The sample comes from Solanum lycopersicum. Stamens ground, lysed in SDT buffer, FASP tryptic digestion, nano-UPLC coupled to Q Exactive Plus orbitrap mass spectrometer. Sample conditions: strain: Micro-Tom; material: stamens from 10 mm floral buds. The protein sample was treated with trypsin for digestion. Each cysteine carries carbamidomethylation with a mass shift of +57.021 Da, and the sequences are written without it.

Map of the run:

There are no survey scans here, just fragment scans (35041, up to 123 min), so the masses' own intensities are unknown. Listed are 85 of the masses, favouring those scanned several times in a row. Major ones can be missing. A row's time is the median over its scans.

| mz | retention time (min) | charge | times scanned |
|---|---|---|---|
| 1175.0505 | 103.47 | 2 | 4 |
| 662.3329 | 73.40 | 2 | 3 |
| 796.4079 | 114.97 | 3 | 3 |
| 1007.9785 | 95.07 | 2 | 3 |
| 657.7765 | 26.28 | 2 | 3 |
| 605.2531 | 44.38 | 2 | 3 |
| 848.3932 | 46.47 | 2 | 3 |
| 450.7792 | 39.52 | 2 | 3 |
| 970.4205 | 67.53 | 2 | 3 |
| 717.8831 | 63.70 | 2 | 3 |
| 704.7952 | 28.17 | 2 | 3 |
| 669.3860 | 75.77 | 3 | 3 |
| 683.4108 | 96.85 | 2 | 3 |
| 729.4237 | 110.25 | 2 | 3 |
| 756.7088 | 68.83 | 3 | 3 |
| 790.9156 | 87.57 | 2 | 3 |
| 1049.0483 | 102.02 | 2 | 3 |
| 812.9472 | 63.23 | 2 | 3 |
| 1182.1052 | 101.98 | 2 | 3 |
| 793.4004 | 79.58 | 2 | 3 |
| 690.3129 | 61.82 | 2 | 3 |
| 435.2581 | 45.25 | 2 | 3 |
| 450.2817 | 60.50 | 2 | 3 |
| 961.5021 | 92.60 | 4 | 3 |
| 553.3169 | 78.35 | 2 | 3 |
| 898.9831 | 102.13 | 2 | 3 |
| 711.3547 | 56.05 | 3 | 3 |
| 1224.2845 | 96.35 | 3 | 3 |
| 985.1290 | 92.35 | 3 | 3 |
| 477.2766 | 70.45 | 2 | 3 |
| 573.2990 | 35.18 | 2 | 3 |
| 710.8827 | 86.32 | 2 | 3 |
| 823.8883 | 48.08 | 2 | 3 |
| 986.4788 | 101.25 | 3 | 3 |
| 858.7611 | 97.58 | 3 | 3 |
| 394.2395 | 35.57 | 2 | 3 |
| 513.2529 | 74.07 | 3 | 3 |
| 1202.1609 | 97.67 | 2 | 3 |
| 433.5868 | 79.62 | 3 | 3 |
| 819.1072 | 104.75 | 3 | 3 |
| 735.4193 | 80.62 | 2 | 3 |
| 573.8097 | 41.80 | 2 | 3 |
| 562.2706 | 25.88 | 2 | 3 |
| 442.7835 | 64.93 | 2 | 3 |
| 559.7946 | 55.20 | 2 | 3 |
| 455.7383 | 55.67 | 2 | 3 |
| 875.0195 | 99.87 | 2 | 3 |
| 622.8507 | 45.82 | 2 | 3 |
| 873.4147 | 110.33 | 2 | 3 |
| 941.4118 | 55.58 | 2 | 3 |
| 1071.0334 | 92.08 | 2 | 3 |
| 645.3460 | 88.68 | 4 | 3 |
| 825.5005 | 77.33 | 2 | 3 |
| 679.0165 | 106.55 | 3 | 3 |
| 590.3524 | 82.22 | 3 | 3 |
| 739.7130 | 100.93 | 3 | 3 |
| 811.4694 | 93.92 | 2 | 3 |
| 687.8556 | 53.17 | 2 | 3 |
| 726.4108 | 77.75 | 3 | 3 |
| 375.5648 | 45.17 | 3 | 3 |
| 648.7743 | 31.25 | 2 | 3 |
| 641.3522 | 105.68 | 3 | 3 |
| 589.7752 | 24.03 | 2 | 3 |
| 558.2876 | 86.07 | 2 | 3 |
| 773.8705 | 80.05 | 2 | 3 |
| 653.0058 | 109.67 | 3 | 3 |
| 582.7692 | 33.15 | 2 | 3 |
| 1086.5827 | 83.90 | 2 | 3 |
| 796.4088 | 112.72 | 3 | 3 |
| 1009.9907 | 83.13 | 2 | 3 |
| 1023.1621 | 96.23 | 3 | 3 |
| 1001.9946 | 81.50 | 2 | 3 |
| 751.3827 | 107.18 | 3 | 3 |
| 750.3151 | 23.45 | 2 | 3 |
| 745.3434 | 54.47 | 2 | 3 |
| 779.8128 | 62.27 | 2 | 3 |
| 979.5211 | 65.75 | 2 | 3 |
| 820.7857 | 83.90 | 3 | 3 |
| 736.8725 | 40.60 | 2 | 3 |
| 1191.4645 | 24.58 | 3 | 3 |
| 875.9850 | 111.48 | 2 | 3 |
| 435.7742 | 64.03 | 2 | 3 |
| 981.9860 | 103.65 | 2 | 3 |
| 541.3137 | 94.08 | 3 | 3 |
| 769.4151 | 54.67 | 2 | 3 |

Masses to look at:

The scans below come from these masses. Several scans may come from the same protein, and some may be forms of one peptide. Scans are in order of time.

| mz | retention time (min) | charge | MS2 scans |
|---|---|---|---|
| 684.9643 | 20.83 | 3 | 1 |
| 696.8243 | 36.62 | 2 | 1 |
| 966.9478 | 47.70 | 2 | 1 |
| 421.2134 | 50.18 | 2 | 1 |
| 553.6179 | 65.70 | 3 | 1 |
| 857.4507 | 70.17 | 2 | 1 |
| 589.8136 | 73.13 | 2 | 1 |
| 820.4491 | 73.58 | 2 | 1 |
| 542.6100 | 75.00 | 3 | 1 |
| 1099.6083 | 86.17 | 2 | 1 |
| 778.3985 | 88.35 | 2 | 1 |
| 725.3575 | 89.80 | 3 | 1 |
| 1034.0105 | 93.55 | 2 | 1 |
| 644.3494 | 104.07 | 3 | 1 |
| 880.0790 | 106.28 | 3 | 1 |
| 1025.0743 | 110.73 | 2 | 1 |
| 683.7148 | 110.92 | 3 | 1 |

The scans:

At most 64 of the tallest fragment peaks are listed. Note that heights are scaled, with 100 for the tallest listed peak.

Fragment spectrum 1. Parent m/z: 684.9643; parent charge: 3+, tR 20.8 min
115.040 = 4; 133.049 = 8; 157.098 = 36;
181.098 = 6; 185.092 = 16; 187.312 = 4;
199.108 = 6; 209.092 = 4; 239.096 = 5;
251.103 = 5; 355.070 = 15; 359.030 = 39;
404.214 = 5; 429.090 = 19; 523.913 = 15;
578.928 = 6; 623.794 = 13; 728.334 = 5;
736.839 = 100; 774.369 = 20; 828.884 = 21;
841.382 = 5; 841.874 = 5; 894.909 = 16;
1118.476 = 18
Explained peaks: no assignments
Putative peptide: no reliable match

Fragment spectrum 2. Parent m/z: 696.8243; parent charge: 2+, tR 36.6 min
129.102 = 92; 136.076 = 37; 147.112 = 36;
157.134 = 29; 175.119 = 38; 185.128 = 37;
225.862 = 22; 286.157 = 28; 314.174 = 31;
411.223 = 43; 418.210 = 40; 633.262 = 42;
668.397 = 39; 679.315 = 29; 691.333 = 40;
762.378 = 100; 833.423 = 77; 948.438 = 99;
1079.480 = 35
Explained peaks: y1 +R = 175.12, y7 = 691.33, y8 +A = 762.38, y9 +A = 833.42, y10 +D = 948.44, y11 +M = 1079.48, b2 +IA = 185.13, b3 +E = 314.17, a2 = 157.13
Putative peptide: IAEMDAASTGEAAR [99%]
Protein: GRIP domain-containing protein (LOC101254258, A0A3Q7FTM6)

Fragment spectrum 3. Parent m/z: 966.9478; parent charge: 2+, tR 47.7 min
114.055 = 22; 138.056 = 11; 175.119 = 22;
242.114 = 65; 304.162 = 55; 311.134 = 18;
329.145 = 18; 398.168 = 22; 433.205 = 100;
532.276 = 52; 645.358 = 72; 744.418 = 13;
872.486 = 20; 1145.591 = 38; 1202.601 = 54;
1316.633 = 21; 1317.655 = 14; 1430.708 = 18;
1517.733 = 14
Explained peaks: y1 +R = 175.12, y2 +E = 304.16, y3 +E = 433.21, y4 +V = 532.28, y5 +L = 645.36, y6 +V = 744.42, y7 +Q = 872.49, y10 +GTD = 1145.59, y11 +G = 1202.60, y12 +N = 1316.63, y14 +SN = 1517.73, b1 +[Acetyl]-A = 114.06, b2 +Q = 242.11, b3 +S = 329.15, b3-18 = 311.13, b4-18 = 398.17
Putative peptide: [Acetyl]-AQSSSNNGGTDQVLVEER [99%]
Protein: 3-hydroxyisobutyryl-CoA hydrolase (LOC101253126, A0A3Q7EI69)

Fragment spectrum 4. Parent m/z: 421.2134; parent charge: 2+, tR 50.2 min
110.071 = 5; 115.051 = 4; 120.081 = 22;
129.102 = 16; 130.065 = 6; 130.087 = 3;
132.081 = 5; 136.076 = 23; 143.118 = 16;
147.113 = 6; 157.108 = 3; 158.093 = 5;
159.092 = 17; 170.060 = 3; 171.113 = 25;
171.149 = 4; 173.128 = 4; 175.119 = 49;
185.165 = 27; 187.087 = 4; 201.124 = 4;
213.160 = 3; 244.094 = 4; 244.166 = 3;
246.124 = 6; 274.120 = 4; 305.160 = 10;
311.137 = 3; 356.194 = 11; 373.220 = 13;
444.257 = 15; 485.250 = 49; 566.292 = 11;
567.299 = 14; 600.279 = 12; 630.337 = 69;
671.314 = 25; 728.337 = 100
Explained peaks: y1 +R = 175.12, y3 +YF = 485.25, y4 +D = 600.28, y5 +A = 671.31, y6 +G = 728.34, b2 +LG = 171.11, y1-18 = 157.11, y1-17 = 158.09, y2-17 = 305.16, a2 = 143.12, internal GAD = 244.09, internal YF = 311.14, Imm-F = 120.08, Imm-Y = 136.08
Putative peptide: LGADYFR [99%]
Protein: 3-hydroxyisobutyryl-CoA hydrolase (LOC101253126, A0A3Q7EI69)

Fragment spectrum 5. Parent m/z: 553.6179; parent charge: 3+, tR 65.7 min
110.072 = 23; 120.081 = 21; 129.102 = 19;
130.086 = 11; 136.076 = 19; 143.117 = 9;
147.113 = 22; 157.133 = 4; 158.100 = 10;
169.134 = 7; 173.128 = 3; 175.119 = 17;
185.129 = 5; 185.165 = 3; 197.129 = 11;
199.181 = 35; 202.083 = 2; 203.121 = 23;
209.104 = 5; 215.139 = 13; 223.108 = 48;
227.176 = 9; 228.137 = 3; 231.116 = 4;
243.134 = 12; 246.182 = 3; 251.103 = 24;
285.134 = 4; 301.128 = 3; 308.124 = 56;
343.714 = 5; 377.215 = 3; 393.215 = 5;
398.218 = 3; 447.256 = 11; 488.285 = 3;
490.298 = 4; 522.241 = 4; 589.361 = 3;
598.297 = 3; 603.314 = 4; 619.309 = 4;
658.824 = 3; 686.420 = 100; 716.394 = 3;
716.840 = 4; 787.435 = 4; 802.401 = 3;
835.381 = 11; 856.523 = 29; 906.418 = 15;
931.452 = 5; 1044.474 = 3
Explained peaks: y1 +K = 147.11, y2 +V = 246.18, y4 +SN = 447.26, y6 +GD = 619.31, y8 +SE = 835.38, y9 +A = 906.42, y10^2 +H = 522.24, y13^2 +ELF = 716.84, b2 +LL = 227.18, b6^2 = 377.22, y1-18 = 129.10, y1-17 = 130.09, a2 = 199.18, internal LFH = 398.22, Imm-H = 110.07, Imm-F = 120.08
Putative peptide: LLELFHASEGDSNVK [99%]
Protein: 3-hydroxyisobutyryl-CoA hydrolase (LOC101253126, A0A3Q7EI69)
Looks chimeric with: SYGLPVITTR (2+), giving y1 = 175.12, b2 = 251.10, b3 = 308.12, y4 = 490.30, y6 = 686.42, y8 = 856.52

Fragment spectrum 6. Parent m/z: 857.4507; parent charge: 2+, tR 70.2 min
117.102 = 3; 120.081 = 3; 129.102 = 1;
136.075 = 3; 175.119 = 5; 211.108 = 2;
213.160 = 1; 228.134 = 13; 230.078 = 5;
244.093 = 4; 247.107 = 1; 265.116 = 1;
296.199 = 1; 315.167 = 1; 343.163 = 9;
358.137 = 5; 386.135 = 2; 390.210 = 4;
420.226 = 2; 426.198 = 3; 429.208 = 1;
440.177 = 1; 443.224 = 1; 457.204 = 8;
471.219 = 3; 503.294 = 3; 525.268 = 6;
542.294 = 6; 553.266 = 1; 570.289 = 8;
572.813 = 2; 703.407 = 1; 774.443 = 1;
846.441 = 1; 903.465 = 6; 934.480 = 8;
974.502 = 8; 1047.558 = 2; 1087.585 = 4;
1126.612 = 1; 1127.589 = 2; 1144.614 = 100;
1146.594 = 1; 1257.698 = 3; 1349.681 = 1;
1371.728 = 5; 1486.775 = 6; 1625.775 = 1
Explained peaks: y1 +R = 175.12, y3 +SQ = 390.21, y4 +I = 503.29, y6 +SI = 703.41, y7 +A = 774.44, y8 +C = 934.48, y9 +I = 1047.56, y10 +P = 1144.61, y10^2 = 572.81, y11 +I = 1257.70, y12 +N = 1371.73, y13 +D = 1486.78, b2 +VQ = 228.13, b3 +D = 343.16, b4 +N = 457.20, b5 +I = 570.29, y10-18 = 1126.61, y10-17 = 1127.59, b2-17 = 211.11, b4-17 = 440.18, b5-17 = 553.27, a3 = 315.17, a4 = 429.21, a5 = 542.29, internal DN = 230.08, internal QD = 244.09, internal QDN = 358.14, internal QDNI = 471.22
Putative peptide: VQDNIPICASIISQR [99%]
Protein: Aminotransferase class I/classII large domain-containing protein (A0A3Q7FTI8)

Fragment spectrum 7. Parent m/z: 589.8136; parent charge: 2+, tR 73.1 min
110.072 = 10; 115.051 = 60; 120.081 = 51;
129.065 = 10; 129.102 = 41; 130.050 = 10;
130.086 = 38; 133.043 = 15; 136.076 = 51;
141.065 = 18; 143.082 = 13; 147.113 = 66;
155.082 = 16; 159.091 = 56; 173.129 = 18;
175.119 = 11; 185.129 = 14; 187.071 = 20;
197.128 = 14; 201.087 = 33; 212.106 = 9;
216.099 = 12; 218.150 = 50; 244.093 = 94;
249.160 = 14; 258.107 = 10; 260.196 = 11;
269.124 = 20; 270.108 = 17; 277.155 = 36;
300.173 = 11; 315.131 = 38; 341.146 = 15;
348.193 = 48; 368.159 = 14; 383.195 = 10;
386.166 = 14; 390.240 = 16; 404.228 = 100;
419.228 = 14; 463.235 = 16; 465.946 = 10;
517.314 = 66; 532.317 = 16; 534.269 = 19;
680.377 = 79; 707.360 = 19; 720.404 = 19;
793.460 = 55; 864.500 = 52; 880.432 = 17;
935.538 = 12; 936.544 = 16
Explained peaks: y1 +K = 147.11, y2 +A = 218.15, y3 +W = 404.23, y4 +L = 517.31, y5 +Y = 680.38, y6 +I = 793.46, y7 +A = 864.50, y8 +A = 935.54, b2 +GG = 115.05, b3 +E = 244.09, b4 +A = 315.13, b5 +A = 386.17, y1-18 = 129.10, y1-17 = 130.09, b5-18 = 368.16, a3 = 216.10, internal AA = 143.08, internal AI = 185.13, internal GE = 187.07, internal EA = 201.09, internal IY-28 = 249.16, internal GEA = 258.11, internal IY = 277.16, internal LW = 300.17, internal AIY = 348.19, internal IYL = 390.24, internal AAIY = 419.23, internal YLW = 463.24, internal YLWA = 534.27, Imm-Y = 136.08, Imm-W = 159.09
Putative peptide: GGEAAIYLWAK [99%]
Protein: Aminotransferase class I/classII large domain-containing protein (A0A3Q7FTI8)

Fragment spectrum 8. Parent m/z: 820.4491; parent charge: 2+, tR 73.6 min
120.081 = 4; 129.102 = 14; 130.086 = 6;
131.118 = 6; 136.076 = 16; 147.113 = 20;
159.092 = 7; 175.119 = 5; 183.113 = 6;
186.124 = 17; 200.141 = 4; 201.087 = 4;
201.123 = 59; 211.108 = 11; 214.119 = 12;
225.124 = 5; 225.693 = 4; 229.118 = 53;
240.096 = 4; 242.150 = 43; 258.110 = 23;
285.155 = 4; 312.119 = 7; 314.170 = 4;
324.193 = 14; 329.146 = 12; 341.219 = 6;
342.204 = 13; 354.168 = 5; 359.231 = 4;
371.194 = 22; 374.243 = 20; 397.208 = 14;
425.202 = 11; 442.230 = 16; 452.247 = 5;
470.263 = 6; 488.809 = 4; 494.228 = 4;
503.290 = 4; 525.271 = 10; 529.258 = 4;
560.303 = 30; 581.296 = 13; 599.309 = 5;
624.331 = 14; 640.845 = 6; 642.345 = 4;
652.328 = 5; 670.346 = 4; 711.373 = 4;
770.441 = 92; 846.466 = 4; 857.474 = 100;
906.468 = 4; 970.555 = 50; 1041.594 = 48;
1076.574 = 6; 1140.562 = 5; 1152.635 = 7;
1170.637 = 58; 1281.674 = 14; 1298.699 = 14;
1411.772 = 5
Explained peaks: y1 +K = 147.11, y4 +GAV = 374.24, y5 +E = 503.29, y6 +G = 560.30, y8 +PL = 770.44, y9 +S = 857.47, y10 +L = 970.56, y11 +A = 1041.59, y12 +E = 1170.64, y13 +Q = 1298.70, y14 +L = 1411.77, b2 +EV = 229.12, b3 +L = 342.20, b4 +Q = 470.26, b5 +E = 599.31, b6 +A = 670.35, y1-18 = 129.10, y1-17 = 130.09, y12-18 = 1152.64, y13-17 = 1281.67, y13-18^2 = 640.85, b2-18 = 211.11, b3-18 = 324.19, b4-18 = 452.25, b5-18 = 581.30, b6-18 = 652.33, a2 = 201.12, a6 = 642.35, internal EA = 201.09, internal QE-18 = 240.10, internal LQ = 242.15, internal QE = 258.11, internal EAL = 314.17, internal QEA = 329.15, internal VLQ = 341.22, internal LQE = 371.19, internal PLGE = 397.21, internal LQEA = 442.23
Putative peptide: EVLQEALSPLGEGAVK [99%]
Protein: Aminotransferase class I/classII large domain-containing protein (A0A3Q7FTI8)

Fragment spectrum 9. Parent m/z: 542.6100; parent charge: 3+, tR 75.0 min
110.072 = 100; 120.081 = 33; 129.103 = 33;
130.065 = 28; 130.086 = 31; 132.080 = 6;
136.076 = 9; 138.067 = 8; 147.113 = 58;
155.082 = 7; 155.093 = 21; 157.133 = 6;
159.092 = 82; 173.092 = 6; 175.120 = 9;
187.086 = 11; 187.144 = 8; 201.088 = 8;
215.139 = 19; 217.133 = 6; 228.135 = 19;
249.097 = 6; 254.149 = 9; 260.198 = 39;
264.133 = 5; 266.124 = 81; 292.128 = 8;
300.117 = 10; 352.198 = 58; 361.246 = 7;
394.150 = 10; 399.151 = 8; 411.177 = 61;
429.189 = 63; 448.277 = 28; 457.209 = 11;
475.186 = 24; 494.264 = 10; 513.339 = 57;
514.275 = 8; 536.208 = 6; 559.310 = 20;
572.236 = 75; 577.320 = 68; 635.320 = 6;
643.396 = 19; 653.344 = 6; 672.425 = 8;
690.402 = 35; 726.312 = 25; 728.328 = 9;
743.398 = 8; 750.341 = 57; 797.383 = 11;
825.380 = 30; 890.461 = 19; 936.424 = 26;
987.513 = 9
Explained peaks: y1 +K = 147.11, y2 +L = 260.20, y3 +T = 361.25, y4 +S = 448.28, y5 +E = 577.32, y6 +L = 690.40, b2 +TL = 215.14, b3 +H = 352.20, b6 +PDA = 635.32, b7 +D = 750.34, b8 +W = 936.42, y1-18 = 129.10, y1-17 = 130.09, y5-18 = 559.31, a2 = 187.14, internal PDAD = 399.15, Imm-H = 110.07, Imm-W = 159.09
Putative peptide: TLHPDADWLESTLK [99%]
Protein: Aminotransferase class I/classII large domain-containing protein (A0A3Q7FTI8)

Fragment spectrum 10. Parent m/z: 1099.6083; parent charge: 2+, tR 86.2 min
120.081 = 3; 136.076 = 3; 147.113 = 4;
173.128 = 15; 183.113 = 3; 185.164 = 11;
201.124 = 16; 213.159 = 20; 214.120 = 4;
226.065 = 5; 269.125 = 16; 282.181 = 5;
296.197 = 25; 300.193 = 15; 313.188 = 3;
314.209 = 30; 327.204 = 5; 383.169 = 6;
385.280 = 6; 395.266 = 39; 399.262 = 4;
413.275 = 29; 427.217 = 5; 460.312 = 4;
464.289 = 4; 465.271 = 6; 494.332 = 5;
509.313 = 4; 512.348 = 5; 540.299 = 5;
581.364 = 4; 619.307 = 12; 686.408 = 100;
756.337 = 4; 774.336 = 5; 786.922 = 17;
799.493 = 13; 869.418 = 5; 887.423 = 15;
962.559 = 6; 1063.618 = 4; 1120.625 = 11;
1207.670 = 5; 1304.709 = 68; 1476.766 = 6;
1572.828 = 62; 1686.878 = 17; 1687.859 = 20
Explained peaks: y1 +K = 147.11, y4 +SLL = 460.31, y6 +PE = 686.41, y7 +I = 799.49, y8 +Y = 962.56, y9 +T = 1063.62, y10 +G = 1120.63, y11 +S = 1207.67, y12 +P = 1304.71, y15 +PGN = 1572.83, y15^2 = 786.92, y16 +N = 1686.88, b2 +LV = 213.16, b3 +T = 314.21, b4 +V = 413.28, b5 +V = 512.35, b3-18 = 296.20, b4-18 = 395.27, b5-18 = 494.33, a2 = 185.16, a4 = 385.28, internal VT-28 = 173.13, internal VT-18 = 183.11, internal VT = 201.12, internal VN = 214.12, internal NPG = 269.13, internal VTV-18 = 282.18, internal VTV = 300.19, internal VVN = 313.19, internal NPGN = 383.17, internal VTVV = 399.26, internal IPES = 427.22, internal PSGTYI = 619.31, Imm-Y = 136.08
Putative peptide: LVTVVNPGNPSGTYIPESLLK [99%]
Protein: Aminotransferase class I/classII large domain-containing protein (A0A3Q7FTI8)

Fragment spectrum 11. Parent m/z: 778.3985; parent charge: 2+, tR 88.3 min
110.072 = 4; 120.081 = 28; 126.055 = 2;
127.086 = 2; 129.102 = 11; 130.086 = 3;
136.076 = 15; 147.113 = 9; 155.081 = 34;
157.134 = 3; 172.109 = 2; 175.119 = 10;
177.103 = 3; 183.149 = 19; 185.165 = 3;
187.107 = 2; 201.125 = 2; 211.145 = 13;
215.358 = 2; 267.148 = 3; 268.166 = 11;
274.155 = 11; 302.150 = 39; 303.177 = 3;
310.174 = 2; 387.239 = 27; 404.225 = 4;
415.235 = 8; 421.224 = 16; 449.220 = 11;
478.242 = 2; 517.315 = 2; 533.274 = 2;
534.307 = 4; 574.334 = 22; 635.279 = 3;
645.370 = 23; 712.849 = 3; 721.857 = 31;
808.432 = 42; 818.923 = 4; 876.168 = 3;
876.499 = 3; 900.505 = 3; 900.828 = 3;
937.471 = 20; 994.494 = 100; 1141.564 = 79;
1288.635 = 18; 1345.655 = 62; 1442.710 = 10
Explained peaks: y1 +R = 175.12, y3 +GA = 303.18, y4 +T = 404.23, y5 +L = 517.32, y6 +G = 574.33, y7 +A = 645.37, y8 +Y = 808.43, y9 +E = 937.47, y10 +G = 994.49, y11 +F = 1141.56, y12 +F = 1288.64, y13 +G = 1345.66, y14 +P = 1442.71, y14^2 = 721.86, b2 +LP = 211.15, b3 +G = 268.17, b4 +F = 415.24, y14-18^2 = 712.85, a2 = 183.15, a4 = 387.24, internal PG-28 = 127.09, internal PG = 155.08, internal PGF = 302.15, internal PGFF = 449.22, internal PGFFGE = 635.28, Imm-F = 120.08, Imm-Y = 136.08
Putative peptide: LPGFFGEYAGLTGAR [99%]
Protein: 3-hydroxyisobutyryl-CoA hydrolase (LOC101253126, A0A3Q7EI69)

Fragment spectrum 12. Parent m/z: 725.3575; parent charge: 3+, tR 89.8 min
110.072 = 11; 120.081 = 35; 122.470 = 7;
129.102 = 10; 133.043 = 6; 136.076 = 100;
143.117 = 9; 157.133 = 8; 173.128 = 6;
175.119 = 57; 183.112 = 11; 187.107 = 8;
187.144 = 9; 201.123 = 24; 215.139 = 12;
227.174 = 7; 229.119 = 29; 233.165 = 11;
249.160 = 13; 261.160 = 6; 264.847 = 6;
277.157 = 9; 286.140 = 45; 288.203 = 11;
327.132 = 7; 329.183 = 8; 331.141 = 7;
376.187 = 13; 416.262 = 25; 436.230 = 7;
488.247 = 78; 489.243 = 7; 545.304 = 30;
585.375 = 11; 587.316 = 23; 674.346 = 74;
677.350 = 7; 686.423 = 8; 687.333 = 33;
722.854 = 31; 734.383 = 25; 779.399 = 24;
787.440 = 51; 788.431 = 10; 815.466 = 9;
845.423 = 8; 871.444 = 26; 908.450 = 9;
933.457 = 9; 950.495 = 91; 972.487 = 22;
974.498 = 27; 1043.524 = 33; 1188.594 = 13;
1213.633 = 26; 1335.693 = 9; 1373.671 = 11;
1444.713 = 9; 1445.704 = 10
Explained peaks: y1 +R = 175.12, y4 +PSE = 488.25, y5 +V = 587.32, y6 +F = 734.38, y7 +H = 871.44, y7^2 = 436.23, y8 +T = 972.49, y9 +A = 1043.52, y11 +GL = 1213.63, y12 +C = 1373.67, y12^2 = 687.33, y13 +A = 1444.71, y13^2 = 722.85, y14^2 +L = 779.40, b2 +LD = 229.12, b3 +G = 286.14, a2 = 201.12, Imm-H = 110.07, Imm-F = 120.08, Imm-C(cam) = 133.04, y13 iso1 = 1445.70
Putative peptide: LDGAEMLACGLATHFVPSER [90%]
Protein: 3-hydroxyisobutyryl-CoA hydrolase (LOC101253126, A0A3Q7EI69)

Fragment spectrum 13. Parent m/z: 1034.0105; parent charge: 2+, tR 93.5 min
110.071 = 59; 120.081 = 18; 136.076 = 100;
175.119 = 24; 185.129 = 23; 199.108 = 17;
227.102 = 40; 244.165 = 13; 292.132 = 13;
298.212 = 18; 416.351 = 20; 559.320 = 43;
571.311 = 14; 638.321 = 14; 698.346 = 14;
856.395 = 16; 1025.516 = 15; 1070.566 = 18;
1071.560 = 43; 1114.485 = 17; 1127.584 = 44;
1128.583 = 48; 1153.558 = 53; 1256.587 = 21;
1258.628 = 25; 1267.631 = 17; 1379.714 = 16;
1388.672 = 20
Explained peaks: y5 = 559.32, y9 = 1070.57, y10 +G = 1127.58, y11 +M = 1258.63, b2 +LA = 185.13, b3 +L = 298.21, Imm-Y = 136.08, y9 iso1 = 1071.56, y10 iso1 = 1128.58
Putative peptide: LALYSMEMGPEWVANQVK picked at isotope +1 [90%]
Protein: Aminotransferase class I/classII large domain-containing protein (A0A3Q7FTI8)

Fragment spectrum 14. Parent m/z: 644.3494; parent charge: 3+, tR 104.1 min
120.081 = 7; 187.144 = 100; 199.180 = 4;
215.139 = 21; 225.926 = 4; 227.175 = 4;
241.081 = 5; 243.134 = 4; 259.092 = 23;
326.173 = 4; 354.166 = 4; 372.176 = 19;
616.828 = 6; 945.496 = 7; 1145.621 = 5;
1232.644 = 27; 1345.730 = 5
Explained peaks: y8 = 945.50, y10 +SL = 1145.62, y11 +S = 1232.64, y11^2 = 616.83, y12 +I = 1345.73, b2 +TI = 215.14, b3-18 = 326.17, a2 = 187.14, internal II-28 = 199.18, internal II = 227.18, internal EE-18 = 241.08, internal IE = 243.13, internal EE = 259.09, internal IEE-18 = 354.17, internal IEE = 372.18
Putative peptide: TIEEIISSLENEALNKK [90%]
Protein: 3-hydroxyisobutyryl-CoA hydrolase (LOC101253126, A0A3Q7EI69)

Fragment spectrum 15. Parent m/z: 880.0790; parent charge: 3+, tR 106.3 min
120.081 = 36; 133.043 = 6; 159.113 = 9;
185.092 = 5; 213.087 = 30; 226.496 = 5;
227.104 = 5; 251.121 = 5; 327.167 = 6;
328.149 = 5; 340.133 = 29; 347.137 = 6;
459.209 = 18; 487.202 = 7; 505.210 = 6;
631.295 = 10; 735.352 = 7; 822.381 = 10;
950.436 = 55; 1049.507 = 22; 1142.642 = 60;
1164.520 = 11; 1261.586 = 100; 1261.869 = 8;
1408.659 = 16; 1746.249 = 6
Explained peaks: y5 = 735.35, y6 +S = 822.38, y8 +GA = 950.44, y9 +V = 1049.51, y10 +D = 1164.52, y11 +P = 1261.59, y11^2 = 631.30, y12 +F = 1408.66, b3 +SVC = 347.14, a2 = 159.11, internal PD-28 = 185.09, internal PD = 213.09, internal PE = 227.10, internal PET = 328.15, Imm-F = 120.08, Imm-C(cam) = 133.04
Putative peptide: SVCAMPETALGLFPDVGASYFYSR [90%]
Protein: 3-hydroxyisobutyryl-CoA hydrolase (LOC101253126, A0A3Q7EI69)

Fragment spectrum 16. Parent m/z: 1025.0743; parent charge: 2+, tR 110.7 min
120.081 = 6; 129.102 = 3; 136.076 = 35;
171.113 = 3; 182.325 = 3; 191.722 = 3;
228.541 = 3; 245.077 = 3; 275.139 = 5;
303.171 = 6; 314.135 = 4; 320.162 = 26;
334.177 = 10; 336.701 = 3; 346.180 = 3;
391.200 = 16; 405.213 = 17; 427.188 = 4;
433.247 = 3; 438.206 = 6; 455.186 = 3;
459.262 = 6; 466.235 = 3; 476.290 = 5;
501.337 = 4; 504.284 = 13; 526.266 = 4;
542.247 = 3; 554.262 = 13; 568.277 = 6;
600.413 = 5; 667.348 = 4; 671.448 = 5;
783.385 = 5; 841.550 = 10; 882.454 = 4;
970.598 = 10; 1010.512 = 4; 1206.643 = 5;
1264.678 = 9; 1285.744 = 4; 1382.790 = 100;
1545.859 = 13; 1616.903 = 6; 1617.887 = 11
Explained peaks: y4 = 501.34, y5 +V = 600.41, y6 +A = 671.45, y8 +GL = 841.55, y9 +E = 970.60, y12 +SEV = 1285.74, y13 +P = 1382.79, y14 +Y = 1545.86, y15 +A = 1616.90, b3 +VGY = 320.16, b4 +I = 433.25, b5 +A = 504.28, b6 +Y = 667.35, a2 = 129.10, a5 = 476.29, internal GL = 171.11, internal PSE = 314.14, internal GYI = 334.18, internal GYIA = 405.21, internal PSEVE = 542.25, Imm-Y = 136.08
Putative peptide: VGYIAYPSEVEGLAVQLLK [90%]
Protein: Aminotransferase class I/classII large domain-containing protein (A0A3Q7FTI8)

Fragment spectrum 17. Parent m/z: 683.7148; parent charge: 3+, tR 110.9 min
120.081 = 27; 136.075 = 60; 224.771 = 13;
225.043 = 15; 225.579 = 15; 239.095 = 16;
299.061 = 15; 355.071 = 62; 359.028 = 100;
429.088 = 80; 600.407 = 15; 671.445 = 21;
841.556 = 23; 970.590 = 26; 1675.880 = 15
Same neutral mass as scan 16, at another charge and at about the same time. Shared peaks include scan 16's y5, y6, y8 and y9.
Explained peaks: y5 = 600.41, y6 +A = 671.45, y8 +GL = 841.56, y9 +E = 970.59, Imm-Y = 136.08
Putative peptide: VGYIAYPSEVEGLAVQLLK [60%]
Protein: Aminotransferase class I/classII large domain-containing protein (A0A3Q7FTI8), if the peptide is right

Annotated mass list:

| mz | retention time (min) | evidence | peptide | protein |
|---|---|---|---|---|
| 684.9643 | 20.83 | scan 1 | no label | - |
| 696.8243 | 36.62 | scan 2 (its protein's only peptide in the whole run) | IAEMDAASTGEAAR | GRIP domain-containing protein (A0A3Q7FTM6) (rests on one peptide) |
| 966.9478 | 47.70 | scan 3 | [Acetyl]-AQSSSNNGGTDQVLVEER | 3-hydroxyisobutyryl-CoA hydrolase (A0A3Q7EI69) |
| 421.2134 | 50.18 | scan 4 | LGADYFR | 3-hydroxyisobutyryl-CoA hydrolase (A0A3Q7EI69) |
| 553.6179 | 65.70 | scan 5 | LLELFHASEGDSNVK | 3-hydroxyisobutyryl-CoA hydrolase (A0A3Q7EI69) |
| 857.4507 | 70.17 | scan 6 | VQDNIPICASIISQR | Aminotransferase class I/classII large domain-containing protein (A0A3Q7FTI8) |
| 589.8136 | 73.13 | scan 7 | GGEAAIYLWAK | Aminotransferase class I/classII large domain-containing protein (A0A3Q7FTI8) |
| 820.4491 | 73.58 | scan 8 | EVLQEALSPLGEGAVK | Aminotransferase class I/classII large domain-containing protein (A0A3Q7FTI8) |
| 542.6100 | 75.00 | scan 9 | TLHPDADWLESTLK | Aminotransferase class I/classII large domain-containing protein (A0A3Q7FTI8) |
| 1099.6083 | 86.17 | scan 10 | LVTVVNPGNPSGTYIPESLLK | Aminotransferase class I/classII large domain-containing protein (A0A3Q7FTI8) |
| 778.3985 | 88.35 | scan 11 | LPGFFGEYAGLTGAR | 3-hydroxyisobutyryl-CoA hydrolase (A0A3Q7EI69) |
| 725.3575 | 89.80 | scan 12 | LDGAEMLACGLATHFVPSER | 3-hydroxyisobutyryl-CoA hydrolase (A0A3Q7EI69) |
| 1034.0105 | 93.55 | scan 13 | LALYSMEMGPEWVANQVK picked at isotope +1 | Aminotransferase class I/classII large domain-containing protein (A0A3Q7FTI8) |
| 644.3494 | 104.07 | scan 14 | TIEEIISSLENEALNKK | 3-hydroxyisobutyryl-CoA hydrolase (A0A3Q7EI69) |
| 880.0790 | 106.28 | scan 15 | SVCAMPETALGLFPDVGASYFYSR | 3-hydroxyisobutyryl-CoA hydrolase (A0A3Q7EI69) |
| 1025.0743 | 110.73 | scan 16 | VGYIAYPSEVEGLAVQLLK | Aminotransferase class I/classII large domain-containing protein (A0A3Q7FTI8) |
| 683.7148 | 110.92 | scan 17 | VGYIAYPSEVEGLAVQLLK (uncertain) | Aminotransferase class I/classII large domain-containing protein (A0A3Q7FTI8), if the peptide is right |

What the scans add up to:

- Scans 3, 4, 5, 11, 12, 14 and 15: 7 peptides of 3-hydroxyisobutyryl-CoA hydrolase (LOC101253126, A0A3Q7EI69). These scans cover residues 2-19, 44-58, 89-95, 139-197 and 249-265 of its 383 residues.
- Scans 6, 7, 8, 9, 10, 13 and 16: 7 peptides of Aminotransferase class I/classII large domain-containing protein (A0A3Q7FTI8). These scans cover residues 158-171, 179-199, 253-304 and 311-337 of its 405 residues. Scan 17 may belong here too.